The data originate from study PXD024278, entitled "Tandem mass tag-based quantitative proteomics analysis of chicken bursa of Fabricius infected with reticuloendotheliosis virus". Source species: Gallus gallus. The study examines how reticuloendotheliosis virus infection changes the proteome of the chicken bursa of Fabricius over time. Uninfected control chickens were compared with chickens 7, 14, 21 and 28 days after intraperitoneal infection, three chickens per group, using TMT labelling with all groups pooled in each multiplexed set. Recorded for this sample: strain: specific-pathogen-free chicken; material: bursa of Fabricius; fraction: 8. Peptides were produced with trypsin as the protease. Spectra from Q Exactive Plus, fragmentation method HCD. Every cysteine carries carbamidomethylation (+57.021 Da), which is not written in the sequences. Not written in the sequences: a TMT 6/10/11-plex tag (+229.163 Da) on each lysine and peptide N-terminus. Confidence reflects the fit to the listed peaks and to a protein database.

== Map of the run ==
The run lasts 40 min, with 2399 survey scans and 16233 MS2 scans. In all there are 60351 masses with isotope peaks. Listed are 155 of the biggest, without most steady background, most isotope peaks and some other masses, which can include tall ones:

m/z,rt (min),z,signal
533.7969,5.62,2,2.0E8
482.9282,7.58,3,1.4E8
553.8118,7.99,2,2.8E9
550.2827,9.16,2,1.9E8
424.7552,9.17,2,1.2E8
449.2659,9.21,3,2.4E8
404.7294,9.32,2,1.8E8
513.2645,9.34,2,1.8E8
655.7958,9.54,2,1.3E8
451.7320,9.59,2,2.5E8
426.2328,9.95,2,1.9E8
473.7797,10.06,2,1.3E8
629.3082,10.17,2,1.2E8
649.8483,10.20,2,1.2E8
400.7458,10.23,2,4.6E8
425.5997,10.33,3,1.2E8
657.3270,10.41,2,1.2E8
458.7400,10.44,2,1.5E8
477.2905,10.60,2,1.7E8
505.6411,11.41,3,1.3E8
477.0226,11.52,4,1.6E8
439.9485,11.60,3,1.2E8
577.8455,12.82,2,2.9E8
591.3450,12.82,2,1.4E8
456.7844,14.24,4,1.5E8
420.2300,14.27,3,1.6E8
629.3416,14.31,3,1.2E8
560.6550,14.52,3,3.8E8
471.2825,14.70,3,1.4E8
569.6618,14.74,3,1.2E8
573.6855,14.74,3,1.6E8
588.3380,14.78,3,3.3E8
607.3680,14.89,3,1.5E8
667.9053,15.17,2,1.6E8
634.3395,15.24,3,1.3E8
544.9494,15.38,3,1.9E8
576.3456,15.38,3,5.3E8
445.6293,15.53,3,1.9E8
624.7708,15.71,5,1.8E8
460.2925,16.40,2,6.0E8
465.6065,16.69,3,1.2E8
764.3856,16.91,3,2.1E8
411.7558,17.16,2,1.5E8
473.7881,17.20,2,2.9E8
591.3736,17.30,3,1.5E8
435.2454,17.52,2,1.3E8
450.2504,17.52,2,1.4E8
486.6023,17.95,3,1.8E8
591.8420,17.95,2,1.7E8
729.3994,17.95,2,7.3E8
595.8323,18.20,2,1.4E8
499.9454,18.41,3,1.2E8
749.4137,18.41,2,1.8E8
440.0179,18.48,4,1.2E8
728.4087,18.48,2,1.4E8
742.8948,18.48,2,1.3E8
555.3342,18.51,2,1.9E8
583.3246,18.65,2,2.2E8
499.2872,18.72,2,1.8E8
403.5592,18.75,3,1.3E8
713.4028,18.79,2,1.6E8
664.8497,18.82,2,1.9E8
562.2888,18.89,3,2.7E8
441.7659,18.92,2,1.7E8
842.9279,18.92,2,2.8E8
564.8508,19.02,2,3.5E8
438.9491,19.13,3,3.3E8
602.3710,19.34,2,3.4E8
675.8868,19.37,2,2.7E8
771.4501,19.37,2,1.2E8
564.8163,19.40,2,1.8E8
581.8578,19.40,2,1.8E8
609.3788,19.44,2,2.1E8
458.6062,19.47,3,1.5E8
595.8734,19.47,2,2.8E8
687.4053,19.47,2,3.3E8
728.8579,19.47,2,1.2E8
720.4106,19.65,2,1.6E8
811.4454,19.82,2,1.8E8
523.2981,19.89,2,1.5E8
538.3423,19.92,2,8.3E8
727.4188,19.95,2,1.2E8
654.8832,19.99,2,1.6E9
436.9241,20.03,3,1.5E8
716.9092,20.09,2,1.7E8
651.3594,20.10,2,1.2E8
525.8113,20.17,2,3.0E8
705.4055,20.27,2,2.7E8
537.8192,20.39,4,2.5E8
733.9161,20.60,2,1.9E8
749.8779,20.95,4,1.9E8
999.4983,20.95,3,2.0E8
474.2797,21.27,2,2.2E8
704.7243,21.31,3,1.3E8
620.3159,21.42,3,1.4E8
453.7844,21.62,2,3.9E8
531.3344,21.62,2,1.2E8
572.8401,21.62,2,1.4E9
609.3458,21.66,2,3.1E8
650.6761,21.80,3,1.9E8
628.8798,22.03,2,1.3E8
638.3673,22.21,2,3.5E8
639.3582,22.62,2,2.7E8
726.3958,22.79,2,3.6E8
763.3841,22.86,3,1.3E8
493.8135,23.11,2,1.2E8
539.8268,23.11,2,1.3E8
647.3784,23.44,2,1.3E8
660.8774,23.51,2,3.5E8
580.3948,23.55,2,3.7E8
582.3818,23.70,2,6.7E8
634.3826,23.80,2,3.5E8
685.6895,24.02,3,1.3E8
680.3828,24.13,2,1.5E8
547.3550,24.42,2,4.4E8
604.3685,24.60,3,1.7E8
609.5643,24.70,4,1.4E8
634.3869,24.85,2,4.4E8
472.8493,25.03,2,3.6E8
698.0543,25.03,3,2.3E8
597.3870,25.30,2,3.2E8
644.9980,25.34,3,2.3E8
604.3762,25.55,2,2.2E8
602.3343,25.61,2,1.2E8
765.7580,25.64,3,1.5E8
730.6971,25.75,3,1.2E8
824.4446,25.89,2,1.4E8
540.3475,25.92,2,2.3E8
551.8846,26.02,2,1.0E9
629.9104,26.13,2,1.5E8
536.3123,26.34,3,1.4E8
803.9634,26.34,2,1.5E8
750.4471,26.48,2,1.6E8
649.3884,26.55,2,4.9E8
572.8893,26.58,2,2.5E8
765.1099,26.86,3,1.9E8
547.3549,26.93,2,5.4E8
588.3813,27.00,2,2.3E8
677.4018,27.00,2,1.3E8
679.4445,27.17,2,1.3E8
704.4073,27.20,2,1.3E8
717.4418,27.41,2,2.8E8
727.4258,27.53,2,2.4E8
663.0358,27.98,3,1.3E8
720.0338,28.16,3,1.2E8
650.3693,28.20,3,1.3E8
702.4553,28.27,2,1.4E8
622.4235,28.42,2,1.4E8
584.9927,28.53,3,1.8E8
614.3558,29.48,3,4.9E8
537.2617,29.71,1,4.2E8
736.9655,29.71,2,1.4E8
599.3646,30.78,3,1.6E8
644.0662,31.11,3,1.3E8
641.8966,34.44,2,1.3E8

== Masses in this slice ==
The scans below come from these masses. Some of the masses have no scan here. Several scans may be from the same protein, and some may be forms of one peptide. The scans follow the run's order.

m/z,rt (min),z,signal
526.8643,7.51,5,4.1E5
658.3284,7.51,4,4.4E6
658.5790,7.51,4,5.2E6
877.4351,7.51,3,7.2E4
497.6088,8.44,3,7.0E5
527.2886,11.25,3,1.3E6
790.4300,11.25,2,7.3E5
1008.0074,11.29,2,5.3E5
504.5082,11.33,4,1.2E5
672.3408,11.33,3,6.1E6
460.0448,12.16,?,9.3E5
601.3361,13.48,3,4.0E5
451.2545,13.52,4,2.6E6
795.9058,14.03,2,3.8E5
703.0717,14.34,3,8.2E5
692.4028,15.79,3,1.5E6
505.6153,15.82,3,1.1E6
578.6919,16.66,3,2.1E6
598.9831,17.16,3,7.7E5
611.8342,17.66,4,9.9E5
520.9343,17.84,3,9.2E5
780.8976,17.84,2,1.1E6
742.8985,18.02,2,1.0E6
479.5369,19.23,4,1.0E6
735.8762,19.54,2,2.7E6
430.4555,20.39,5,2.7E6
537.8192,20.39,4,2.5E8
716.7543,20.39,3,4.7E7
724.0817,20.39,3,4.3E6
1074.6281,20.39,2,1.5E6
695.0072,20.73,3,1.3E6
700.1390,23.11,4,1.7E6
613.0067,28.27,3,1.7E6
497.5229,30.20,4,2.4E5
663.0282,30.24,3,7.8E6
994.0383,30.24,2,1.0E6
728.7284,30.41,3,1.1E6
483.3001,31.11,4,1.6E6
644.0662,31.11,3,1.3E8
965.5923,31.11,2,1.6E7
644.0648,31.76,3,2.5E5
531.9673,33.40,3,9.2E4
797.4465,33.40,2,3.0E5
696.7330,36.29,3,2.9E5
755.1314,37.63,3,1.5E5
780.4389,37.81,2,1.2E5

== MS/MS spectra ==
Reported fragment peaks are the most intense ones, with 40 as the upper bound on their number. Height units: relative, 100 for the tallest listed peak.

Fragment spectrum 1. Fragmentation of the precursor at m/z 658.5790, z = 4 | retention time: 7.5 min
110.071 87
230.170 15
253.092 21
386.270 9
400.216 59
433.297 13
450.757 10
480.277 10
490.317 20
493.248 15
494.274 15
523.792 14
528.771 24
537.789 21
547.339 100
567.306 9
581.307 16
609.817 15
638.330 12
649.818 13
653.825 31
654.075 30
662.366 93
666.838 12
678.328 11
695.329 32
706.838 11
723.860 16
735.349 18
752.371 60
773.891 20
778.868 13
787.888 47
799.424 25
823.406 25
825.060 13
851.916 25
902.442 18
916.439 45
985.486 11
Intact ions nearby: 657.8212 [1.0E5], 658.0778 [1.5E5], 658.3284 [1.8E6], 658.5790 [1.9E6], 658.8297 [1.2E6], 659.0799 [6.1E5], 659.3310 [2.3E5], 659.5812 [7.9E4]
Hits:
- RPGSVSSSSSGGGGGGAAGEHDGGGK selected as M+1, 0.99
Ions assigned: 433.30 (y2 +GK) | 490.32 (y3 +G) | 547.34 (y4 +G) | 662.37 (y5 +D) | 799.42 (y6 +H) | 400.22 (y6 2+) | 985.49 (y8 +GE) | 493.25 (y8 2+) | 528.77 (y9 2+ +A) | 649.82 (y13 2+) | 678.33 (y14 2+ +G) | 706.84 (y15 2+ +G) | 735.35 (y16 2+ +G) | 778.87 (y17 2+ +S) | 386.27 (b1 +R) | 450.76 (b7 2+) | 494.27 (b8 2+ +S) | 537.79 (b9 2+ +S) | 581.31 (b10 2+ +S) | 609.82 (b11 2+ +G) | 638.33 (b12 2+ +G) | 666.84 (b13 2+ +G) | 723.86 (b15 2+ +GG) | 752.37 (b16 2+ +G) | 787.89 (b17 2+ +A) | 823.41 (b18 2+ +A) | 851.92 (b19 2+ +G) | 916.44 (b20 2+ +E) | 695.33 (b22 3+ +HD) | 653.83 (prec-H2O 4+) | 654.08 (prec-NH3 4+) | 253.09 (int HD) | 110.07 (imm(H)) | 230.17 (tag ion)

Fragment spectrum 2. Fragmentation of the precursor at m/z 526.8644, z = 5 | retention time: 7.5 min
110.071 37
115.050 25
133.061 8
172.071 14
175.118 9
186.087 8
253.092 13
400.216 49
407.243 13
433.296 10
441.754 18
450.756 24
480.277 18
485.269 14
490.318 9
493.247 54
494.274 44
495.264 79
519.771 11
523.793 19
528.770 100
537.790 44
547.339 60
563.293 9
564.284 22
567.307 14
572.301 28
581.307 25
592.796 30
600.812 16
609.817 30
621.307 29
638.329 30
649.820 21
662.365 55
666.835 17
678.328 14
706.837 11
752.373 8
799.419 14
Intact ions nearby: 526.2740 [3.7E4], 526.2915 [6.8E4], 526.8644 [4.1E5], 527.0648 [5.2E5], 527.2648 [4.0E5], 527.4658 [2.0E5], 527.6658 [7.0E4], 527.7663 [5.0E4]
Hits:
- RPGSVSSSSSGGGGGGAAGEHDGGGK, 0.99
Ions assigned: 433.30 (y2 +GK) | 490.32 (y3 +G) | 547.34 (y4 +G) | 662.37 (y5 +D) | 799.42 (y6 +H) | 400.22 (y6 2+) | 493.25 (y8 2+ +GE) | 528.77 (y9 2+ +A) | 564.28 (y10 2+ +A) | 592.80 (y11 2+ +G) | 621.31 (y12 2+ +G) | 649.82 (y13 2+ +G) | 678.33 (y14 2+ +G) | 706.84 (y15 2+ +G) | 407.24 (b6 2+) | 450.76 (b7 2+ +S) | 494.27 (b8 2+ +S) | 537.79 (b9 2+ +S) | 581.31 (b10 2+ +S) | 609.82 (b11 2+ +G) | 638.33 (b12 2+ +G) | 666.84 (b13 2+ +G) | 752.37 (b16 2+ +GGG) | 441.75 (b7-H2O 2+) | 485.27 (b8-H2O 2+) | 572.30 (b10-H2O 2+) | 600.81 (b11-H2O 2+) | 115.05 (int GG) | 172.07 (int GGG) | 186.09 (int GGA) | 253.09 (int HD) | 110.07 (imm(H))

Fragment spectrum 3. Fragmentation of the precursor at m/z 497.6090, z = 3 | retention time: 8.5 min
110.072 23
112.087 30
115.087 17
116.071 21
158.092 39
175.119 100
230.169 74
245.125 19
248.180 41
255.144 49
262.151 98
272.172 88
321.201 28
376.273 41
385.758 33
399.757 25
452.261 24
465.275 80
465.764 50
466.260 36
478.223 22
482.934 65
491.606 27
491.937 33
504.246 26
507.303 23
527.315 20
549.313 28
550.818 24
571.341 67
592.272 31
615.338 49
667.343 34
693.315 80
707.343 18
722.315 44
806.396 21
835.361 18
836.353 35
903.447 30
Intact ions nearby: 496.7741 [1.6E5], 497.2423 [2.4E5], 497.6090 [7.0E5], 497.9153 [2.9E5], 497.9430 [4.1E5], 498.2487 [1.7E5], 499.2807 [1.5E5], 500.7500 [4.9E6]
Hits:
- RTTPLTNSESR, 0.99
Ions assigned: 175.12 (y1 +R) | 262.15 (y2 +S) | 478.22 (y4 +SE) | 592.27 (y5 +N) | 693.32 (y6 +T) | 806.40 (y7 +L) | 903.45 (y8 +P) | 399.76 (b5 2+) | 507.30 (b7 2+ +TN) | 550.82 (b8 2+ +S) | 615.34 (b9 2+ +E) | 158.09 (y1-NH3) | 245.13 (y2-NH3) | 571.34 (b3-NH3) | 491.61 (prec-H2O 3+) | 491.94 (prec-NH3 3+) | 112.09 (imm(R-NH3)) | 230.17 (tag ion)

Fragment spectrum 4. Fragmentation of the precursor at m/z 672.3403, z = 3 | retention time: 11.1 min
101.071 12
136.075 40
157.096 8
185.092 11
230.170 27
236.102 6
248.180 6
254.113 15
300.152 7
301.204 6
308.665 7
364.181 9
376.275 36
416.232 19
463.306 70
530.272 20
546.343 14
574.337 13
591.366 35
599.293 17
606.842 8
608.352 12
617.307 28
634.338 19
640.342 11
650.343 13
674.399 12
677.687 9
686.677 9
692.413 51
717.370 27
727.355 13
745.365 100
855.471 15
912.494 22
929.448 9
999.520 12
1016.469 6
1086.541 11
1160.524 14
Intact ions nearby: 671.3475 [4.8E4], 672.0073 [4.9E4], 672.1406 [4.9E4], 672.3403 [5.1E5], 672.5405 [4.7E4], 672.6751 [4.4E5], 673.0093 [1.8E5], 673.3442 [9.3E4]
Hits:
- AN[Deamidated]GGSQPSSSGYTQSK, 0.99
Ions assigned: 376.28 (y1 +K) | 463.31 (y2 +S) | 591.37 (y3 +Q) | 692.41 (y4 +T) | 855.47 (y5 +Y) | 912.49 (y6 +G) | 999.52 (y7 +S) | 1086.54 (y8 +S) | 301.20 (b1 +A) | 416.23 (b2 +N[Deamidated]) | 530.27 (b4 +GG) | 617.31 (b5 +S) | 745.37 (b6 +Q) | 929.45 (b8 +PS) | 1016.47 (b9 +S) | 1160.52 (b11 +SG) | 574.34 (y3-NH3) | 674.40 (y4-H2O) | 599.29 (b5-H2O) | 727.36 (b6-H2O) | 717.37 (a6) | 157.10 (int PS-CO) | 185.09 (int PS) | 101.07 (imm(Q)) | 136.08 (imm(Y)) | 230.17 (tag ion)

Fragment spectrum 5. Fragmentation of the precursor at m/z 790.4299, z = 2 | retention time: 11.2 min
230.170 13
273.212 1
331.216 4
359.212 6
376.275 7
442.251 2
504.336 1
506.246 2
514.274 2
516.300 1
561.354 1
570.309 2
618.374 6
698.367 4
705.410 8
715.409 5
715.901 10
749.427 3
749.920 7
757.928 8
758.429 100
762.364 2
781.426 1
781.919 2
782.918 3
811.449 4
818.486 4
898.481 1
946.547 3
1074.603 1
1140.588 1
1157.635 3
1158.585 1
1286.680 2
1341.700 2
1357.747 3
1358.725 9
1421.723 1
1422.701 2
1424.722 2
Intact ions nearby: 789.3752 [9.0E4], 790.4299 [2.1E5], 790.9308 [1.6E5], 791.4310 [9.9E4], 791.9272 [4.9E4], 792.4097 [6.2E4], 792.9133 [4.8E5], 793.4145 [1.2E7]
Hits:
- EM[Oxidation]QQLSGGQK, 0.99
Ions assigned: 376.28 (y1 +K) | 504.34 (y2 +Q) | 561.35 (y3 +G) | 618.37 (y4 +G) | 705.41 (y5 +S) | 818.49 (y6 +L) | 946.55 (y7 +Q) | 1074.60 (y8 +Q) | 359.21 (b1 +E) | 506.25 (b2 +M[Oxidation]) | 762.36 (b4 +QQ) | 442.25 (b2-CH4SO) | 570.31 (b3-CH4SO) | 698.37 (b4-CH4SO) | 811.45 (b5-CH4SO) | 898.48 (b6-CH4SO) | 1140.59 (b9-CH4SO) | 331.22 (a1) | 758.43 (prec-CH4SO 2+) | 781.43 (prec-H2O 2+) | 781.92 (prec-NH3 2+) | 230.17 (tag ion)

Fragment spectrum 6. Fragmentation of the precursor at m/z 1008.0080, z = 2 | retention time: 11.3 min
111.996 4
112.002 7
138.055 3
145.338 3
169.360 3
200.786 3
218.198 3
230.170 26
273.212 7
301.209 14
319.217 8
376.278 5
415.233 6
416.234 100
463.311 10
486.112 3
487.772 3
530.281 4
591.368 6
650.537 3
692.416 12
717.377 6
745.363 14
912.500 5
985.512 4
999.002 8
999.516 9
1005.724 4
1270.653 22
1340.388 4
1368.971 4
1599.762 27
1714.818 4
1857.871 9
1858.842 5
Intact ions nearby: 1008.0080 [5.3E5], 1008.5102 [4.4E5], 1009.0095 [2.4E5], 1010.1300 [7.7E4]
Same neutral mass as scan 4, in a different charge state and at about the same time. The peaks in common include that scan's b4, b6, y1, y2, y3, y4, y6 and y7.
Hits:
- AN[Deamidated]GGSQPSSSGYTQSK, 0.99
Ions assigned: 376.28 (y1 +K) | 463.31 (y2 +S) | 591.37 (y3 +Q) | 692.42 (y4 +T) | 912.50 (y6 +GY) | 999.52 (y7 +S) | 1270.65 (y10 +PSS) | 1599.76 (y14) | 1714.82 (y15 +N[Deamidated]) | 301.21 (b1 +A) | 416.23 (b2 +N[Deamidated]) | 530.28 (b4 +GG) | 745.36 (b6 +SQ) | 273.21 (a1) | 717.38 (a6) | 999.00 (prec-H2O 2+) | 230.17 (tag ion)

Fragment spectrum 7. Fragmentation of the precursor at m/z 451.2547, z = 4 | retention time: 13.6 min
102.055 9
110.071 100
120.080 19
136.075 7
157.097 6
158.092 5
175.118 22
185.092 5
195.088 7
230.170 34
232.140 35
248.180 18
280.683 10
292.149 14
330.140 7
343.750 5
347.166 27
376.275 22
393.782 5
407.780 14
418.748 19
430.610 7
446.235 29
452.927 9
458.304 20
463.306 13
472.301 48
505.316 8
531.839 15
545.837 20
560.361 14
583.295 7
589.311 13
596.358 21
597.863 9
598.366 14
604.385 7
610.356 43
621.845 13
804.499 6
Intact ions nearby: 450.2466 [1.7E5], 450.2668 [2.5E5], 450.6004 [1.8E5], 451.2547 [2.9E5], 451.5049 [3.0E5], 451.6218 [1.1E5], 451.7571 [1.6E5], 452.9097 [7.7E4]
Hits:
- KVQEFEHVN[Deamidated]GR, 0.99
Ions assigned: 175.12 (y1 +R) | 232.14 (y2 +G) | 347.17 (y3 +N[Deamidated]) | 446.24 (y4 +V) | 583.30 (y5 +H) | 292.15 (y5 2+) | 343.75 (b2 2+ +KV) | 407.78 (b3 2+ +Q) | 472.30 (b4 2+ +E) | 545.84 (b5 2+ +F) | 610.36 (b6 2+ +E) | 452.93 (b7 3+ +H) | 158.09 (y1-NH3) | 330.14 (y3-NH3) | 102.06 (imm(E)) | 110.07 (imm(H)) | 120.08 (imm(F)) | 230.17 (tag ion)

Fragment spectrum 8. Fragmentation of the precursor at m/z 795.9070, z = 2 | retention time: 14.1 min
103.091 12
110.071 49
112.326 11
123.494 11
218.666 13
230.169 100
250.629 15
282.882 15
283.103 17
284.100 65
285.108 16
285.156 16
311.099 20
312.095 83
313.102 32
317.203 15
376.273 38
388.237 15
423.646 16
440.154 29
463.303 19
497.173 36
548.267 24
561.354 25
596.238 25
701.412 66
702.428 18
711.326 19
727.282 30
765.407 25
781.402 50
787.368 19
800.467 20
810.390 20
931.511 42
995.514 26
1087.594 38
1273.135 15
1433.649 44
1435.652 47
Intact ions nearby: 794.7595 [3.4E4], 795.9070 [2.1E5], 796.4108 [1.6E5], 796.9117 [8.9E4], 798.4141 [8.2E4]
Hits:
- SACYVGCTSK, 0.90
Ions assigned: 376.27 (y1 +K) | 463.30 (y2 +S) | 781.40 (y5 +GCT) | 317.20 (b1 +S) | 388.24 (b2 +A) | 548.27 (b3 +C) | 711.33 (b4 +Y) | 810.39 (b5 +V) | 230.17 (tag ion)

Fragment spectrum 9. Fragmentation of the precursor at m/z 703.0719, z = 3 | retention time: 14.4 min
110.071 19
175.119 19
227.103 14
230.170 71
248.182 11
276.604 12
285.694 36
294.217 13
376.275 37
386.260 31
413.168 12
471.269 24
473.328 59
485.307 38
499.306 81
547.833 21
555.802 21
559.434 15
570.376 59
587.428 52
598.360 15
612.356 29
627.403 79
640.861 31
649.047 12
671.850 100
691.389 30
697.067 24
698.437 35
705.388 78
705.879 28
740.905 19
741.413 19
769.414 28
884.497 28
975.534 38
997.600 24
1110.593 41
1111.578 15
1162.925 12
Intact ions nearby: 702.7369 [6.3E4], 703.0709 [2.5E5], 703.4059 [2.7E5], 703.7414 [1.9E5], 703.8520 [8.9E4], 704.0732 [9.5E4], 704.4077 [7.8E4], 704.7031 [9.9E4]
Hits:
- KPSPEPEGEAGPPK, 0.99
Ions assigned: 376.28 (y1 +K) | 473.33 (y2 +P) | 570.38 (y3 +P) | 285.69 (y3 2+) | 627.40 (y4 +G) | 698.44 (y5 +A) | 884.50 (y7 +GE) | 1110.59 (y9 +PE) | 555.80 (y9 2+) | 587.43 (b1 +K) | 294.22 (b1 2+) | 386.26 (b3 2+ +PS) | 997.60 (b5 +PE) | 499.31 (b5 2+) | 547.83 (b6 2+ +P) | 612.36 (b7 2+ +E) | 640.86 (b8 2+ +G) | 705.39 (b9 2+ +E) | 740.91 (b10 2+ +A) | 769.41 (b11 2+ +G) | 559.43 (a1) | 697.07 (prec-H2O 3+) | 227.10 (int PE) | 413.17 (int EPEG) | 230.17 (tag ion) | 741.41 (b10 2+ M+1)

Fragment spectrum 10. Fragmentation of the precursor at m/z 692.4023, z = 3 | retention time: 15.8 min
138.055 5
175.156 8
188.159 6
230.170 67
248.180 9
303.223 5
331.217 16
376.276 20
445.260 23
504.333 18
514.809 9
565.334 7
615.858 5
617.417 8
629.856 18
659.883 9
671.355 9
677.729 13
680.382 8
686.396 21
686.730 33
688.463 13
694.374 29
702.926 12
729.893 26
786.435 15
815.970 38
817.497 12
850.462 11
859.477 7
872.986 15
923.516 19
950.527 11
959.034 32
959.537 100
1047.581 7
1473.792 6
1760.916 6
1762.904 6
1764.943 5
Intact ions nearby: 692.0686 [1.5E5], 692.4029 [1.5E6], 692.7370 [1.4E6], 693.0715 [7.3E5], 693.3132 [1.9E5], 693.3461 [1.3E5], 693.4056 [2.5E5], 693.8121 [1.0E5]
Hits:
- TNPEKTEEALQK, 0.99
Ions assigned: 376.28 (y1 +K) | 504.33 (y2 +Q) | 617.42 (y3 +L) | 817.50 (y5 +EA) | 1047.58 (y7 +TE) | 702.93 (y8 2+ +K) | 815.97 (y10 2+ +PE) | 872.99 (y11 2+ +N) | 331.22 (b1 +T) | 445.26 (b2 +N) | 671.36 (b4 +PE) | 514.81 (b5 2+ +K) | 565.33 (b6 2+ +T) | 629.86 (b7 2+ +E) | 694.37 (b8 2+ +E) | 729.89 (b9 2+ +A) | 786.44 (b10 2+ +L) | 850.46 (b11 2+ +Q) | 303.22 (a1) | 686.40 (prec-H2O 3+) | 686.73 (prec-NH3 3+) | 230.17 (tag ion)

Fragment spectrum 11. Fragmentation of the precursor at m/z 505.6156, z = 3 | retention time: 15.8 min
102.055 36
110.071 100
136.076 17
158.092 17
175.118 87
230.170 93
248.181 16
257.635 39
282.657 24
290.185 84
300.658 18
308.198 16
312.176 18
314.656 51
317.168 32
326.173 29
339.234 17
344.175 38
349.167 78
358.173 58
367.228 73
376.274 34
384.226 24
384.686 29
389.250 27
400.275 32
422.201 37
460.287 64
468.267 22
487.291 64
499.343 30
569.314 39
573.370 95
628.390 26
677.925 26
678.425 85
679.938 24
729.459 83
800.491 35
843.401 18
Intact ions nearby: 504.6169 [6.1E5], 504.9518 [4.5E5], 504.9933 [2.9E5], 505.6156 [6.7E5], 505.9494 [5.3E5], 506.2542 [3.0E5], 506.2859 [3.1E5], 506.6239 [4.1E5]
Hits:
- HM[Oxidation]NSAGVLATLR, 0.99
Ions assigned: 175.12 (y1 +R) | 389.25 (y3 +TL) | 460.29 (y4 +A) | 573.37 (y5 +L) | 729.46 (y7 +GV) | 800.49 (y8 +A) | 367.23 (b1 +H) | 257.64 (b2 2+ +M[Oxidation]) | 314.66 (b3 2+ +N) | 358.17 (b4 2+ +S) | 843.40 (b6 +AG) | 422.20 (b6 2+) | 158.09 (y1-NH3) | 349.17 (b4-H2O 2+) | 384.69 (b5-H2O 2+) | 339.23 (a1) | 110.07 (imm(H)) | 230.17 (tag ion)

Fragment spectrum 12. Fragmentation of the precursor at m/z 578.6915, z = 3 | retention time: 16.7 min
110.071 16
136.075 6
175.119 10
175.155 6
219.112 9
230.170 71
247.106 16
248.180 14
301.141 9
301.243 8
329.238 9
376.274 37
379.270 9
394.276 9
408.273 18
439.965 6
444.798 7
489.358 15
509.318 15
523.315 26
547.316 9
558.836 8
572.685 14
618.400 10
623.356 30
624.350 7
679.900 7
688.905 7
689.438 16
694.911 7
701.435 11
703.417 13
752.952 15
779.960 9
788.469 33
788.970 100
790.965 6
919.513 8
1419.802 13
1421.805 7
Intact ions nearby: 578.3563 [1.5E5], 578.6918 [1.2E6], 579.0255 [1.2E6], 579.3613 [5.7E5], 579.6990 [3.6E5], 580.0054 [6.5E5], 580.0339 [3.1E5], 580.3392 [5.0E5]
Hits:
- VKETEAELK, 0.99
Ions assigned: 376.27 (y1 +K) | 489.36 (y2 +L) | 618.40 (y3 +E) | 689.44 (y4 +A) | 703.42 (y8 2+) | 329.24 (b1 +V) | 408.27 (b3 2+ +KE) | 523.32 (b5 2+ +TE) | 558.84 (b6 2+ +A) | 623.36 (b7 2+ +E) | 679.90 (b8 2+ +L) | 301.24 (a1) | 572.69 (prec-H2O 3+) | 230.17 (tag ion)

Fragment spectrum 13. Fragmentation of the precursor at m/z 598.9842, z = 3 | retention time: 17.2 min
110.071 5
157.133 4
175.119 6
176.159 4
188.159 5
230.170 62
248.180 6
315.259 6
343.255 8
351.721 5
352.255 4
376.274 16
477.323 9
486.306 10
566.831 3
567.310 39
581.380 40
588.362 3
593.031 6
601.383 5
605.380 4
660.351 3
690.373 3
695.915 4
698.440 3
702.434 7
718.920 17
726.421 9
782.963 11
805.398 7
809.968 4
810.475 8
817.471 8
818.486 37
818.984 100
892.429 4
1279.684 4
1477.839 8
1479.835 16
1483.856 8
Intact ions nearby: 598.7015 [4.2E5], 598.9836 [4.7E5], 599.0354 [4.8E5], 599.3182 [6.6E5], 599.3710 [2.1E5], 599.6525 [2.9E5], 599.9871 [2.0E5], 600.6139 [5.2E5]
Hits:
- LSMEDSNSPQTK, 0.90
Ions assigned: 376.27 (y1 +K) | 477.32 (y2 +T) | 605.38 (y3 +Q) | 702.43 (y4 +P) | 351.72 (y4 2+) | 343.26 (b1 +L) | 690.37 (b4 +SME) | 805.40 (b5 +D) | 892.43 (b6 +S) | 588.36 (y3-NH3) | 315.26 (a1) | 230.17 (tag ion)

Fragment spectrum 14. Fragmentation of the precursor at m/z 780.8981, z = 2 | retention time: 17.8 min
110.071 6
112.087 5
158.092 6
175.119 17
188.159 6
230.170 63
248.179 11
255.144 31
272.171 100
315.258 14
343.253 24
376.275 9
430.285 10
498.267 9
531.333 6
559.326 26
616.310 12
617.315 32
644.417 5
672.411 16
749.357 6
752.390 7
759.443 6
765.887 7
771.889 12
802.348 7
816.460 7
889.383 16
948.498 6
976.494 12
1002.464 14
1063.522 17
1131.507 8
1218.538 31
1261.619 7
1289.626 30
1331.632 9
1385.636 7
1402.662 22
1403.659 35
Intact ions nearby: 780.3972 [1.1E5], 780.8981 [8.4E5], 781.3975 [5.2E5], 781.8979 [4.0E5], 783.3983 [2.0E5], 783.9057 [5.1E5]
Hits:
- LSEISGCSPEPR, 0.99
Ions assigned: 175.12 (y1 +R) | 272.17 (y2 +P) | 498.27 (y4 +PE) | 802.35 (y7 +GCS) | 889.38 (y8 +S) | 1002.46 (y9 +I) | 1131.51 (y10 +E) | 1218.54 (y11 +S) | 343.25 (b1 +L) | 430.29 (b2 +S) | 559.33 (b3 +E) | 672.41 (b4 +I) | 759.44 (b5 +S) | 816.46 (b6 +G) | 976.49 (b7 +C) | 1063.52 (b8 +S) | 1289.63 (b10 +PE) | 158.09 (y1-NH3) | 255.14 (y2-NH3) | 315.26 (a1) | 531.33 (a3) | 644.42 (a4) | 948.50 (a7) | 1261.62 (a10) | 771.89 (prec-H2O 2+) | 112.09 (imm(R-NH3)) | 230.17 (tag ion)

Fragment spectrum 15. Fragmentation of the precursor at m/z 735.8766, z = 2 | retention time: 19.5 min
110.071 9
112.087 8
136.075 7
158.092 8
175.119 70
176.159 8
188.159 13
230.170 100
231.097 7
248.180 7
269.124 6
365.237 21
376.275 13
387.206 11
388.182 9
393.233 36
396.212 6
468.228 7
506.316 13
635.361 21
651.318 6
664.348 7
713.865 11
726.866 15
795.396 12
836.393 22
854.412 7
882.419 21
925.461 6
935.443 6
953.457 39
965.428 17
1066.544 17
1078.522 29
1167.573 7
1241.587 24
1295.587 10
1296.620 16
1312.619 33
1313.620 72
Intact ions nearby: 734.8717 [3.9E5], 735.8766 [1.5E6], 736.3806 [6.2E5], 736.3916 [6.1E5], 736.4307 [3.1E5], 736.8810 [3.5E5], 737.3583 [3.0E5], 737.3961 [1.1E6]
Hits:
- YLECSALTQ[Deamidated]R, 0.98
Ions assigned: 175.12 (y1 +R) | 836.39 (y7) | 965.43 (y8 +E) | 1078.52 (y9 +L) | 393.23 (b1 +Y) | 506.32 (b2 +L) | 635.36 (b3 +E) | 795.40 (b4 +C) | 882.42 (b5 +S) | 953.46 (b6 +A) | 1066.54 (b7 +L) | 1167.57 (b8 +T) | 1296.62 (b9 +Q[Deamidated]) | 158.09 (y1-NH3) | 388.18 (y3-NH3) | 935.44 (b6-H2O) | 365.24 (a1) | 925.46 (a6) | 726.87 (prec-H2O 2+) | 231.10 (int TQ[Deamidated]) | 112.09 (imm(R-NH3)) | 136.08 (imm(Y)) | 230.17 (tag ion)

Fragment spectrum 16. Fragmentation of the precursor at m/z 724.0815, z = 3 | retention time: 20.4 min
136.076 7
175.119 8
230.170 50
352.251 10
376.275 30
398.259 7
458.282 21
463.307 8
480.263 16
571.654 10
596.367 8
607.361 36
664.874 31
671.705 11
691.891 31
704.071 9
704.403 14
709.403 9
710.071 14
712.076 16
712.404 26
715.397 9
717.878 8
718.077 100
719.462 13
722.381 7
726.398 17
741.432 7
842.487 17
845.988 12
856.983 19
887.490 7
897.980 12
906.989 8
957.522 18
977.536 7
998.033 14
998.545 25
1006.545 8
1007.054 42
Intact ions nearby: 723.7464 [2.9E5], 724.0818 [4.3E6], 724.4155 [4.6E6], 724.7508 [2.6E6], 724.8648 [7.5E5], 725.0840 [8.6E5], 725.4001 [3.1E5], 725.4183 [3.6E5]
Hits:
- LDLRDDKDTIEK plus a sodium ion in place of a proton (+21.982 Da), site not determined, 0.90
Ions assigned: 376.28 (y1 +K) | 719.46 (y4 +TIE) | 607.36 (y6 2+ +KD[Cation:Na]) | 664.87 (y7 2+ +D) | 722.38 (y8 2+ +D) | 856.98 (y10 2+ +LR) | 571.65 (y10 3+) | 458.28 (b2 +LD) | 842.49 (b5 +LRD) | 957.52 (b6 +D) | 726.40 (b8 2+ +KD[Cation:Na]) | 897.98 (b11 2+ +TIE) | 717.88 (b8-NH3 2+) | 718.08 (prec-H2O 3+) | 709.40 (int KD[Cation:Na]TI) | 230.17 (tag ion)

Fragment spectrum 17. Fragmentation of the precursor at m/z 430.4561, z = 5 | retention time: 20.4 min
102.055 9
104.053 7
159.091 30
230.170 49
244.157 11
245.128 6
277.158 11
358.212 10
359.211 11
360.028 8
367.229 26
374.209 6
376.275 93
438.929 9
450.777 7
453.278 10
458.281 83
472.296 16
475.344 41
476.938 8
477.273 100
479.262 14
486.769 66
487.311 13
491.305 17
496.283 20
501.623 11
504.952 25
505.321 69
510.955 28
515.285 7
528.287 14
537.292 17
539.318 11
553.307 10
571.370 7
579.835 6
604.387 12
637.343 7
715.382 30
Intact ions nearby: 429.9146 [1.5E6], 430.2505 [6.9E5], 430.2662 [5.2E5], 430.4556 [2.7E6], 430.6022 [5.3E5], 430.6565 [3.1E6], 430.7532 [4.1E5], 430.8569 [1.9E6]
Hits:
- LDLRDDKDTIEK, 0.99
Ions assigned: 376.28 (y1 +K) | 505.32 (y2 +E) | 458.28 (b2 +LD) | 571.37 (b3 +L) | 479.26 (b6 2+ +RDD) | 438.93 (b7 3+ +K) | 477.27 (b8 3+ +D) | 510.96 (b9 3+ +T) | 487.31 (y2-H2O) | 244.16 (y2-H2O 2+) | 102.06 (imm(E)) | 230.17 (tag ion)

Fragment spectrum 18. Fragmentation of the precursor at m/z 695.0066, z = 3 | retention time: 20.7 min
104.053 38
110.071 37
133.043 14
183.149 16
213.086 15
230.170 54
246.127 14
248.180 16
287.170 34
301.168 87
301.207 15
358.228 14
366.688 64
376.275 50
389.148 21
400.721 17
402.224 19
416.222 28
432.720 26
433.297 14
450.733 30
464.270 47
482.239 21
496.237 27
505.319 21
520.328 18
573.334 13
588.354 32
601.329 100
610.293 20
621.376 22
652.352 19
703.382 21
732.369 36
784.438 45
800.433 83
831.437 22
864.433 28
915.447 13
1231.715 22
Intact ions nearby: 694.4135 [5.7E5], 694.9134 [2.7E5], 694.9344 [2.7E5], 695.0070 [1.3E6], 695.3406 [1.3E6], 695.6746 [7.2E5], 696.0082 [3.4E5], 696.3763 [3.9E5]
Hits:
- AYHMVCLDPDM[Oxidation]EK, 0.99
Ions assigned: 376.28 (y1 +K) | 505.32 (y2 +E) | 652.35 (y3 +M[Oxidation]) | 864.43 (y5 +PD) | 432.72 (y5 2+) | 301.21 (b1 +A) | 464.27 (b2 +Y) | 601.33 (b3 +H) | 301.17 (b3 2+) | 732.37 (b4 +M) | 366.69 (b4 2+) | 831.44 (b5 +V) | 416.22 (b5 2+) | 496.24 (b6 2+ +C) | 610.29 (b8 2+ +LD) | 588.35 (y3-CH4SO) | 703.38 (y4-CH4SO) | 800.43 (y5-CH4SO) | 400.72 (y5-CH4SO 2+) | 573.33 (a3) | 213.09 (int DP) | 389.15 (int CLD) | 104.05 (imm(M)) | 110.07 (imm(H)) | 133.04 (imm(C(cam))) | 230.17 (tag ion)

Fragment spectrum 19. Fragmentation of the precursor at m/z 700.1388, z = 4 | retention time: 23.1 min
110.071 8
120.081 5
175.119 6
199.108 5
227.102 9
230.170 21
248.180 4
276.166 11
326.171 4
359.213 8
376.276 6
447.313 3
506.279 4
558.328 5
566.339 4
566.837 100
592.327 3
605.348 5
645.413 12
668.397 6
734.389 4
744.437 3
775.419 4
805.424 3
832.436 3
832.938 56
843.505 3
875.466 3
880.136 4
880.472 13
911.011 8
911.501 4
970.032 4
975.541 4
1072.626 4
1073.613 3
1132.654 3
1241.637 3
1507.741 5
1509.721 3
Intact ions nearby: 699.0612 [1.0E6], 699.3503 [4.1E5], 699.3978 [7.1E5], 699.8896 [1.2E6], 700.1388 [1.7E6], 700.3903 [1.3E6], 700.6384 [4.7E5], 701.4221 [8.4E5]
Hits:
- EFVEACLNKDPSFRPTAK selected as M+1, 0.99
Ions assigned: 376.28 (y1 +K) | 447.31 (y2 +A) | 645.41 (y4 +PT) | 1132.65 (y8) | 566.84 (y8 2+) | 359.21 (b1 +E) | 506.28 (b2 +F) | 605.35 (b3 +V) | 734.39 (b4 +E) | 805.42 (b5 +A) | 775.42 (b9 2+) | 832.94 (b10 2+ +D) | 558.33 (y8-NH3 2+) | 199.11 (int PT) | 120.08 (imm(F)) | 230.17 (tag ion)

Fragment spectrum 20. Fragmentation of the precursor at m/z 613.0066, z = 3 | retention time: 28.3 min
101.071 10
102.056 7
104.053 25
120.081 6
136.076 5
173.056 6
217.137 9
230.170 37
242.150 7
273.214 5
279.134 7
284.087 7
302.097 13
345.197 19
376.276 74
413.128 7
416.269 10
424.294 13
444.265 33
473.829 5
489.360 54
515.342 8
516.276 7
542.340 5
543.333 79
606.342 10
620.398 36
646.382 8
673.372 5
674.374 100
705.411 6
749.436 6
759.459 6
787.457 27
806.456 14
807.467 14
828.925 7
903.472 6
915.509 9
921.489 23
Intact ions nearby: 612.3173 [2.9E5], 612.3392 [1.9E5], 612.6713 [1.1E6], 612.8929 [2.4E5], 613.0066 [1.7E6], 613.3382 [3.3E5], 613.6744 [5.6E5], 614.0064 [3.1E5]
Hits:
- DVVMLQN[Deamidated]GEMLK selected as M+1, 0.90
Ions assigned: 376.28 (y1 +K) | 489.36 (y2 +L) | 620.40 (y3 +M) | 749.44 (y4 +E) | 806.46 (y5 +G) | 921.49 (y6 +N[Deamidated]) | 345.20 (b1 +D) | 444.27 (b2 +V) | 543.33 (b3 +V) | 674.37 (b4 +M) | 787.46 (b5 +L) | 915.51 (b6 +Q) | 903.47 (y6-H2O) | 516.28 (y7-H2O 2+) | 416.27 (a2) | 515.34 (a3) | 646.38 (a4) | 759.46 (a5) | 173.06 (int N[Deamidated]G) | 242.15 (int LQ) | 284.09 (int N[Deamidated]GE-H2O) | 302.10 (int N[Deamidated]GE) | 101.07 (imm(Q)) | 102.06 (imm(E)) | 104.05 (imm(M)) | 230.17 (tag ion)

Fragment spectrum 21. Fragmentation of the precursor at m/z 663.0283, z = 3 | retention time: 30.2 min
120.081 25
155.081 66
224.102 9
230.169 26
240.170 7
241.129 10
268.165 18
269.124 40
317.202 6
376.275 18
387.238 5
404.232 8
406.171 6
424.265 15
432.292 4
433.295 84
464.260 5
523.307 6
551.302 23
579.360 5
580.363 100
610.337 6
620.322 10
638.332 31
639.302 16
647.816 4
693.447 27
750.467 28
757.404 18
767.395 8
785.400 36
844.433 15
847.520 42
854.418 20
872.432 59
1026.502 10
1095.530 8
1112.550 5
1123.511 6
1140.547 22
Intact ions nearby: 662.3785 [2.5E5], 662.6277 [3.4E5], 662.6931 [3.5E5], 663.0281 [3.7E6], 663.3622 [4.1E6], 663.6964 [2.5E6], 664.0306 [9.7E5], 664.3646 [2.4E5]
Hits:
- SSFSFSPGNPGLFGK, 0.99
Ions assigned: 376.28 (y1 +K) | 433.30 (y2 +G) | 580.36 (y3 +F) | 693.45 (y4 +L) | 750.47 (y5 +G) | 847.52 (y6 +P) | 424.27 (y6 2+) | 317.20 (b1 +S) | 404.23 (b2 +S) | 551.30 (b3 +F) | 638.33 (b4 +S) | 785.40 (b5 +F) | 872.43 (b6 +S) | 1026.50 (b8 +PG) | 1140.55 (b9 +N) | 620.32 (b4-H2O) | 767.40 (b5-H2O) | 854.42 (b6-H2O) | 523.31 (a3) | 610.34 (a4) | 757.40 (a5) | 844.43 (a6) | 1112.55 (a9) | 155.08 (int PG) | 268.17 (int PGL) | 269.12 (int PGN) | 120.08 (imm(F)) | 230.17 (tag ion)

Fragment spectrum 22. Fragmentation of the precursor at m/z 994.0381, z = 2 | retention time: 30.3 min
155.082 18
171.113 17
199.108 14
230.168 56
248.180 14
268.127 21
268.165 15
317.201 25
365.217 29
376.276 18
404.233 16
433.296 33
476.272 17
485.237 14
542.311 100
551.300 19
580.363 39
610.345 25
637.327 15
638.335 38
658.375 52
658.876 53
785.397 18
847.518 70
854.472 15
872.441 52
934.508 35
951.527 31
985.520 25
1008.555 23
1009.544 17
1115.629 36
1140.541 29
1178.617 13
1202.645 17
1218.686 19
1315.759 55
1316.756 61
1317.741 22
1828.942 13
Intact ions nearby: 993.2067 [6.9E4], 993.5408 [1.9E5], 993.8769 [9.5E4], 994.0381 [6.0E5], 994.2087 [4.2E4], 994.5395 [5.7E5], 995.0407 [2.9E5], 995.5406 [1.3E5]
Same neutral mass as scan 21, at another charge and at about the same time. The peaks in common include that scan's b4, b5, b6, b9, y1, y2, y3 and y6.
Hits:
- SSFSFSPGNPGLFGK, 0.99
Ions assigned: 376.28 (y1 +K) | 433.30 (y2 +G) | 580.36 (y3 +F) | 847.52 (y6 +PGL) | 1115.63 (y9 +PGN) | 317.20 (b1 +S) | 404.23 (b2 +S) | 551.30 (b3 +F) | 638.34 (b4 +S) | 785.40 (b5 +F) | 872.44 (b6 +S) | 1140.54 (b9 +PGN) | 985.52 (prec-NH3 2+) | 268.17 (int PGL) | 230.17 (tag ion)

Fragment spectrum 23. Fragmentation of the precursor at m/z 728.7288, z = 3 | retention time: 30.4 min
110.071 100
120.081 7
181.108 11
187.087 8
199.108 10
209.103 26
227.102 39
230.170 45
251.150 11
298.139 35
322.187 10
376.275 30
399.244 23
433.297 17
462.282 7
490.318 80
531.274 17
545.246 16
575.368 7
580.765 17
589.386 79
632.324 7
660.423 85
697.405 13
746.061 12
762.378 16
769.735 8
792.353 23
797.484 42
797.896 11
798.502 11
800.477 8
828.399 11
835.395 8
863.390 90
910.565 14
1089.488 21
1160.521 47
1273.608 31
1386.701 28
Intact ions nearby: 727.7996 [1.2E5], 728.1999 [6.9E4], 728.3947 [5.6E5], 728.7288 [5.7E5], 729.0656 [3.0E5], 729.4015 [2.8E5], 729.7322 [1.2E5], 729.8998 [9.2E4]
Hits:
- WDTCAPEAILHAVGGK selected as M+1, 0.99
Ions assigned: 376.28 (y1 +K) | 433.30 (y2 +G) | 490.32 (y3 +G) | 589.39 (y4 +V) | 660.42 (y5 +A) | 797.48 (y6 +H) | 399.24 (y6 2+) | 910.57 (y7 +L) | 531.27 (b2 +WD) | 632.32 (b3 +T) | 792.35 (b4 +C) | 863.39 (b5 +A) | 1089.49 (b7 +PE) | 1160.52 (b8 +A) | 1273.61 (b9 +I) | 1386.70 (b10 +L) | 762.38 (b11 2+ +H) | 797.90 (b12 2+ +A) | 835.40 (a5) | 181.11 (int HA-CO) | 199.11 (int PE-CO) | 209.10 (int HA) | 227.10 (int PE) | 251.15 (int LH) | 298.14 (int APE) | 322.19 (int LHA) | 110.07 (imm(H)) | 230.17 (tag ion)

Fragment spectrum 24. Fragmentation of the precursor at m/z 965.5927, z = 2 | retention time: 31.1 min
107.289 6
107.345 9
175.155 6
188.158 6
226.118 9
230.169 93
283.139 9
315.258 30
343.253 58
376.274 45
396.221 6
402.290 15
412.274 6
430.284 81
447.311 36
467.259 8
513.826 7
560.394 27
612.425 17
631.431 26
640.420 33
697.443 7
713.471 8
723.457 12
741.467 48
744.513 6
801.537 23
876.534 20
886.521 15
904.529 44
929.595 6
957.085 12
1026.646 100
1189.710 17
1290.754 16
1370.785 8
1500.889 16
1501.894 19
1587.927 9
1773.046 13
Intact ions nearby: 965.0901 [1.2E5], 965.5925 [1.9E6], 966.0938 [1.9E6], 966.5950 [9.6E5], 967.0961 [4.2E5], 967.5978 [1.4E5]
Hits:
- LSPITYPQGLALAK, 0.99
Ions assigned: 376.27 (y1 +K) | 447.31 (y2 +A) | 560.39 (y3 +L) | 631.43 (y4 +A) | 744.51 (y5 +L) | 801.54 (y6 +G) | 929.60 (y7 +Q) | 1026.65 (y8 +P) | 513.83 (y8 2+) | 1189.71 (y9 +Y) | 1290.75 (y10 +T) | 1500.89 (y12 +PI) | 1587.93 (y13 +S) | 343.25 (b1 +L) | 430.28 (b2 +S) | 640.42 (b4 +PI) | 741.47 (b5 +T) | 904.53 (b6 +Y) | 1370.79 (b11) | 412.27 (b2-H2O) | 723.46 (b5-H2O) | 886.52 (b6-H2O) | 315.26 (a1) | 402.29 (a2) | 612.43 (a4) | 713.47 (a5) | 876.53 (a6) | 226.12 (int PQ) | 283.14 (int PQG) | 396.22 (int PQGL) | 467.26 (int PQGLA) | 230.17 (tag ion) | 1501.89 (y12 M+1)

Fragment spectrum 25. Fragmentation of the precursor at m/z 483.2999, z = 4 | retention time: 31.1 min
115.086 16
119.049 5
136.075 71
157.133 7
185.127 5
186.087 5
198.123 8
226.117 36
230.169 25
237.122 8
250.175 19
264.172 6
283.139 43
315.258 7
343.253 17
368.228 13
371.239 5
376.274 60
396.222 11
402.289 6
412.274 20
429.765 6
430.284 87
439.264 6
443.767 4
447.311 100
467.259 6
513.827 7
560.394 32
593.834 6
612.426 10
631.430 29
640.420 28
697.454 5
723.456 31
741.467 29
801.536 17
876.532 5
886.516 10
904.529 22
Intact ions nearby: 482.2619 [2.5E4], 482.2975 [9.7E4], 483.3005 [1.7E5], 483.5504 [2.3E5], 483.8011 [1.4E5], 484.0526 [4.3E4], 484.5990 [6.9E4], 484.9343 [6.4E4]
The same neutral mass as scan 24, at another charge and at about the same time. Recurring here: scan 24's b5, b6, y1, y2, y3, y4, y6 and y8 2+.
Hits:
- LSPITYPQGLALAK, 0.99
Ions assigned: 376.27 (y1 +K) | 447.31 (y2 +A) | 560.39 (y3 +L) | 631.43 (y4 +A) | 801.54 (y6 +GL) | 513.83 (y8 2+ +PQ) | 343.25 (b1 +L) | 430.28 (b2 +S) | 640.42 (b4 +PI) | 741.47 (b5 +T) | 904.53 (b6 +Y) | 412.27 (b2-H2O) | 723.46 (b5-H2O) | 886.52 (b6-H2O) | 315.26 (a1) | 402.29 (a2) | 612.43 (a4) | 876.53 (a6) | 157.13 (int LA-CO) | 185.13 (int LA) | 186.09 (int QG) | 198.12 (int PQ-CO) | 226.12 (int PQ) | 283.14 (int PQG) | 396.22 (int PQGL) | 467.26 (int PQGLA) | 136.08 (imm(Y)) | 230.17 (tag ion)

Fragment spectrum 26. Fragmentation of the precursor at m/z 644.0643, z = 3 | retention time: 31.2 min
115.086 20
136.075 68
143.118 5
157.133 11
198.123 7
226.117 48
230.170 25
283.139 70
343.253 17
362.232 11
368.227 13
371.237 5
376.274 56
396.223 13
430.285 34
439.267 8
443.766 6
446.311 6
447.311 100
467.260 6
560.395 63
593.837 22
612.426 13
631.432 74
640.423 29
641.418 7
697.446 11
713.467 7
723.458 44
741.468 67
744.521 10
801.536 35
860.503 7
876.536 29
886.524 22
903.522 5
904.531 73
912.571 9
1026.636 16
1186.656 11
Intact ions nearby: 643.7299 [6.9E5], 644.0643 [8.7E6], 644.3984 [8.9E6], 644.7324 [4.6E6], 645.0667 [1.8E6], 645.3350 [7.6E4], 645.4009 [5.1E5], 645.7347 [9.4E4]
The same neutral mass as scan 24, at another charge and at about the same time. Recurring here: scan 24's b5, b6, y1, y2, y3, y4, y5 and y6.
Hits:
- LSPITYPQGLALAK, 0.99
Ions assigned: 376.27 (y1 +K) | 447.31 (y2 +A) | 560.40 (y3 +L) | 631.43 (y4 +A) | 744.52 (y5 +L) | 801.54 (y6 +G) | 343.25 (b1 +L) | 430.29 (b2 +S) | 640.42 (b4 +PI) | 741.47 (b5 +T) | 904.53 (b6 +Y) | 1186.66 (b9 +PQG) | 912.57 (y7-NH3) | 723.46 (b5-H2O) | 886.52 (b6-H2O) | 612.43 (a4) | 876.54 (a6) | 198.12 (int PQ-CO) | 226.12 (int PQ) | 283.14 (int PQG) | 396.22 (int PQGL) | 467.26 (int PQGLA) | 136.08 (imm(Y)) | 230.17 (tag ion)

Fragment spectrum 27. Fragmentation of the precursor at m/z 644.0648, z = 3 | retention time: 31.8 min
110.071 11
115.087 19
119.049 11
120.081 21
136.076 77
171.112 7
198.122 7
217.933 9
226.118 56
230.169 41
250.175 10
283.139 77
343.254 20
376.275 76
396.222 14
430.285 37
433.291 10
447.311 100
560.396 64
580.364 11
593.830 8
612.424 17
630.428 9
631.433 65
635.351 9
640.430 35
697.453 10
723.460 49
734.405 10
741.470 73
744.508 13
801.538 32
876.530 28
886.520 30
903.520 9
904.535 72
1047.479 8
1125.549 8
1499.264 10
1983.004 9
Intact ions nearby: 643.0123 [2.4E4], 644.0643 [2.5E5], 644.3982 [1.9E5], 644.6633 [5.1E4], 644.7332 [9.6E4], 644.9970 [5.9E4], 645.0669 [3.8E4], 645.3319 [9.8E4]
Same precursor as scan 26. Shared peaks include scan 26's b2, b5, b6, y1, y2, y3, y4 and y6.
Hits:
- LSPITYPQGLALAK, 0.99
Ions assigned: 376.28 (y1 +K) | 447.31 (y2 +A) | 560.40 (y3 +L) | 631.43 (y4 +A) | 801.54 (y6 +GL) | 343.25 (b1 +L) | 430.29 (b2 +S) | 741.47 (b5 +PIT) | 904.54 (b6 +Y) | 723.46 (b5-H2O) | 886.52 (b6-H2O) | 171.11 (int GL) | 198.12 (int PQ-CO) | 226.12 (int PQ) | 283.14 (int PQG) | 396.22 (int PQGL) | 136.08 (imm(Y)) | 230.17 (tag ion)

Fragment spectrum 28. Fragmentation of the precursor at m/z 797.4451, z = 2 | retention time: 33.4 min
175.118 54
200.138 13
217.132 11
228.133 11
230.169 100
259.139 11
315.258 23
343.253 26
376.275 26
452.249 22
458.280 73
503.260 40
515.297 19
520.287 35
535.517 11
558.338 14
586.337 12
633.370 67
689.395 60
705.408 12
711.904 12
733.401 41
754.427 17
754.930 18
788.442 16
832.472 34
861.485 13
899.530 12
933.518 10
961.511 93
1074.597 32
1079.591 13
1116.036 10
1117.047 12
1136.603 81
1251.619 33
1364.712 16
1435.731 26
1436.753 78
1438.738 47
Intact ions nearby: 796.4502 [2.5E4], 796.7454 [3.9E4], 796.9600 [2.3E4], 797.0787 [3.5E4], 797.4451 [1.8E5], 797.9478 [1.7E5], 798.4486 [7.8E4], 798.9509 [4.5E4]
Hits:
- LN[Deamidated]GAFVELPFTR, 0.99
Ions assigned: 175.12 (y1 +R) | 520.29 (y4 +PFT) | 633.37 (y5 +L) | 861.49 (y7 +VE) | 1079.59 (y9 +AF) | 1136.60 (y10 +G) | 1251.62 (y11 +N[Deamidated]) | 343.25 (b1 +L) | 458.28 (b2 +N[Deamidated]) | 515.30 (b3 +G) | 586.34 (b4 +A) | 733.40 (b5 +F) | 832.47 (b6 +V) | 961.51 (b7 +E) | 1074.60 (b8 +L) | 259.14 (y2-NH3) | 503.26 (y4-NH3) | 315.26 (a1) | 558.34 (a4) | 705.41 (a5) | 933.52 (a7) | 788.44 (prec-H2O 2+) | 230.17 (tag ion)

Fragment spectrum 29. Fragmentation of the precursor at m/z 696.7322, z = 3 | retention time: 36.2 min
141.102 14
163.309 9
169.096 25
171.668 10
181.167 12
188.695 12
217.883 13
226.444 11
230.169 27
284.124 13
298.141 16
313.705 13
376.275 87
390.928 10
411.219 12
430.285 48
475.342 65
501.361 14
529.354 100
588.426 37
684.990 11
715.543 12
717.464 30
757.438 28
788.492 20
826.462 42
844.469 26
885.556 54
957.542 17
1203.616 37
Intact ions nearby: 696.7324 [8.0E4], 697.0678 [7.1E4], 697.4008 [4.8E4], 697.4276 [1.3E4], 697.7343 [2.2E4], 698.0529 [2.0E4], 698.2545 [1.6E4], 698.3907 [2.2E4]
Hits:
- SIVPMSLMDPAELVK, 0.99
Ions assigned: 376.28 (y1 +K) | 475.34 (y2 +V) | 588.43 (y3 +L) | 717.46 (y4 +E) | 788.49 (y5 +A) | 885.56 (y6 +P) | 430.29 (b2 +SI) | 529.35 (b3 +V) | 757.44 (b5 +PM) | 844.47 (b6 +S) | 957.54 (b7 +L) | 1203.62 (b9 +MD) | 826.46 (b6-H2O) | 501.36 (a3) | 141.10 (int PA-CO) | 169.10 (int PA) | 284.12 (int DPA) | 298.14 (int PAE) | 411.22 (int PAEL) | 230.17 (tag ion)

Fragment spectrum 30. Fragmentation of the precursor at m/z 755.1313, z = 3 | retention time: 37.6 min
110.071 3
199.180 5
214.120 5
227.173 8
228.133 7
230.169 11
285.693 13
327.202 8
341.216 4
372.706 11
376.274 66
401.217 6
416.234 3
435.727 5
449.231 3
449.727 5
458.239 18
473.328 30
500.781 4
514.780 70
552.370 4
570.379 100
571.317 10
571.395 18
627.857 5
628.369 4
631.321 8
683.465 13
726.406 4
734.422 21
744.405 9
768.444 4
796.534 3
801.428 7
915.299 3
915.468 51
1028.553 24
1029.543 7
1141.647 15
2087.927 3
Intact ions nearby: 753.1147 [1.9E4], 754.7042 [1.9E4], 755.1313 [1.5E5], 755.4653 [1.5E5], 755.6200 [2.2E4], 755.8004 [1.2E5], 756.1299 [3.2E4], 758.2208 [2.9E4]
Hits:
- ADTNLGNILLNVLIPPK, 0.99
Ions assigned: 376.27 (y1 +K) | 473.33 (y2 +P) | 570.38 (y3 +P) | 285.69 (y3 2+) | 683.47 (y4 +I) | 416.23 (b2 +AD) | 631.32 (b4 +TN) | 744.41 (b5 +L) | 801.43 (b6 +G) | 915.47 (b7 +N) | 1028.55 (b8 +I) | 1141.65 (b9 +L) | 552.37 (y3-H2O) | 199.18 (int IL-CO) | 214.12 (int NV) | 227.17 (int IL) | 228.13 (int NL) | 327.20 (int LNV) | 341.22 (int NIL) | 230.17 (tag ion)

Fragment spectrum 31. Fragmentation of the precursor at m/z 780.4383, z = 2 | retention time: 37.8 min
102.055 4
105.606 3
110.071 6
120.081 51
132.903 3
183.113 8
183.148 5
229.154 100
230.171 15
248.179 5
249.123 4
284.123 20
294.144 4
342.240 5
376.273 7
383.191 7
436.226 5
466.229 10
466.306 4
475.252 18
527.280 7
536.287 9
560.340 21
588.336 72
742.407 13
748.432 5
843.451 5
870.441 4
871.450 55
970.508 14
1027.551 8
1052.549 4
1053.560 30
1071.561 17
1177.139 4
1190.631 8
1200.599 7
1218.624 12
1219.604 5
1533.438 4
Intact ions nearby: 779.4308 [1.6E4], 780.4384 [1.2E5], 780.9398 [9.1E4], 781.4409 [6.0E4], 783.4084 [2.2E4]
Hits:
- MNLPGEVTFLPL, 0.99
Ions assigned: 229.15 (y2 +PL) | 342.24 (y3 +L) | 475.25 (b2 +MN) | 588.34 (b3 +L) | 742.41 (b5 +PG) | 871.45 (b6 +E) | 970.51 (b7 +V) | 1071.56 (b8 +T) | 1218.62 (b9 +F) | 1053.56 (b8-H2O) | 560.34 (a3) | 843.45 (a6) | 1190.63 (a9) | 249.12 (int TF) | 284.12 (int PGE) | 383.19 (int PGEV) | 102.06 (imm(E)) | 120.08 (imm(F)) | 230.17 (tag ion)

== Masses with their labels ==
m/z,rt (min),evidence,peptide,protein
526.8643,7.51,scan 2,RPGSVSSSSSGGGGGGAAGEHDGGGK,IRF2BP2
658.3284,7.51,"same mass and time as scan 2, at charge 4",RPGSVSSSSSGGGGGGAAGEHDGGGK,IRF2BP2
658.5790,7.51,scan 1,RPGSVSSSSSGGGGGGAAGEHDGGGK selected as M+1,IRF2BP2
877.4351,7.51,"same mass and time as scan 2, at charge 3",RPGSVSSSSSGGGGGGAAGEHDGGGK,IRF2BP2
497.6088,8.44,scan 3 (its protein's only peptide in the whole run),RTTPLTNSESR,FBRSL1 (rests on one peptide)
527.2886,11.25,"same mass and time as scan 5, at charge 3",EM[Oxidation]QQLSGGQK,SMC3
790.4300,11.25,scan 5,EM[Oxidation]QQLSGGQK,SMC3
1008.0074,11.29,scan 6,AN[Deamidated]GGSQPSSSGYTQSK,NUP50
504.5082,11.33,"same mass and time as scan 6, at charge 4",AN[Deamidated]GGSQPSSSGYTQSK,NUP50
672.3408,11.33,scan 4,AN[Deamidated]GGSQPSSSGYTQSK,NUP50
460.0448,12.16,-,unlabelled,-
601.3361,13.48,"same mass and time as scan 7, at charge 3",KVQEFEHVN[Deamidated]GR,CHD4
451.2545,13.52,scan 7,KVQEFEHVN[Deamidated]GR,CHD4
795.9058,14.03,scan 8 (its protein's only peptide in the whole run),SACYVGCTSK,PARP3 (rests on one peptide)
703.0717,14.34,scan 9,KPSPEPEGEAGPPK,IRF2BP2
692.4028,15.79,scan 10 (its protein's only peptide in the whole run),TNPEKTEEALQK,CARMIL1 (rests on one peptide)
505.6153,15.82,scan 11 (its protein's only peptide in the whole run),HM[Oxidation]NSAGVLATLR,BPNT1 (rests on one peptide)
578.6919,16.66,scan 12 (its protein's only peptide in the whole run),VKETEAELK,SEPTIN8 (rests on one peptide)
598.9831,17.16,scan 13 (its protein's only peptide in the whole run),LSMEDSNSPQTK,RPRD1B (rests on one peptide)
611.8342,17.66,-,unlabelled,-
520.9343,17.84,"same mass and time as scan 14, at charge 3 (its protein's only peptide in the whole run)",LSEISGCSPEPR,L2HGDH (rests on one peptide)
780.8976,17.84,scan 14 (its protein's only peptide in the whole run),LSEISGCSPEPR,L2HGDH (rests on one peptide)
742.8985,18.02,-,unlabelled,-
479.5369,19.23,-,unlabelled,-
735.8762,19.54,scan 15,YLECSALTQ[Deamidated]R,RAC2
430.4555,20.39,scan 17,LDLRDDKDTIEK,RAC2
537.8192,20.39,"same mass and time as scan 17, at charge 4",LDLRDDKDTIEK,RAC2
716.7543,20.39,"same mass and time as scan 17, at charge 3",LDLRDDKDTIEK,RAC2
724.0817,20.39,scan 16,"LDLRDDKDTIEK, carrying a sodium ion in place of a proton (+21.982 Da) at an undetermined site",RAC2
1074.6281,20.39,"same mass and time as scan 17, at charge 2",LDLRDDKDTIEK,RAC2
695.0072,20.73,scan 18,AYHMVCLDPDM[Oxidation]EK,CHD4
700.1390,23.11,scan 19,EFVEACLNKDPSFRPTAK selected as M+1,STK24
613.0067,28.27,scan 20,DVVMLQN[Deamidated]GEMLK selected as M+1,CHD4
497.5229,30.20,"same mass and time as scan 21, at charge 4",SSFSFSPGNPGLFGK,NUP50
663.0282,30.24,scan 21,SSFSFSPGNPGLFGK,NUP50
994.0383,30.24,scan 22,SSFSFSPGNPGLFGK,NUP50
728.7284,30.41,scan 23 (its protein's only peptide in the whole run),WDTCAPEAILHAVGGK selected as M+1,BPNT1 (rests on one peptide)
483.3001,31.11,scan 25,LSPITYPQGLALAK,RAC2
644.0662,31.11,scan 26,LSPITYPQGLALAK,RAC2
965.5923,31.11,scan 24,LSPITYPQGLALAK,RAC2
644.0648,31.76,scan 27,LSPITYPQGLALAK,RAC2
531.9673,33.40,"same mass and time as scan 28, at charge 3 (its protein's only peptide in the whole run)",LN[Deamidated]GAFVELPFTR,VWFD domain-containing protein (A0A8V0X401) (rests on one peptide)
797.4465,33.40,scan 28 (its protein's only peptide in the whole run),LN[Deamidated]GAFVELPFTR,VWFD domain-containing protein (A0A8V0X401) (rests on one peptide)
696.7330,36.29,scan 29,SIVPMSLMDPAELVK,CWF19L1
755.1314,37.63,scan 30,ADTNLGNILLNVLIPPK,NUP50
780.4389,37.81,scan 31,MNLPGEVTFLPL,SMC3

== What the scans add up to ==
- Scans 1, 2 and 9: 2 peptides of Interferon regulatory factor 2 binding protein 2 (IRF2BP2, A0A8V0XZF3). These scans cover residues 231-256 and 345-358 of its 574 residues.
- Scans 4, 6, 21, 22 and 30: 3 peptides of Nuclear pore complex protein Nup50 (NUP50, A0A8V0YFU8). These scans cover residues 157-172, 312-326 and 416-432 of its 487 residues.
- Scans 5 and 31: 2 peptides of Structural maintenance of chromosomes protein (SMC3, Q8AWB8). These scans cover residues 579-590 and 1111-1120 of its 1217 residues.
- Scans 7, 18 and 20: 3 peptides of Chromodomain-helicase-DNA-binding protein 4 (CHD4, A0A8V0ZGB8). These scans cover residues 385-397, 1498-1508 and 1670-1681 of its 1916 residues.
- Scans 11 and 23: 2 peptides of 3'(2'),5'-bisphosphate nucleotidase 1 (BPNT1, A0A8V0YUH9). These scans cover residues 306-321 and 338-349 of its 368 residues.
- Scans 15, 16, 17, 24, 25, 26 and 27: 3 peptides of small monomeric GTPase (RAC2, A0A8V0YHK2). These scans cover residues 218-229, 235-248 and 255-264 of its 293 residues.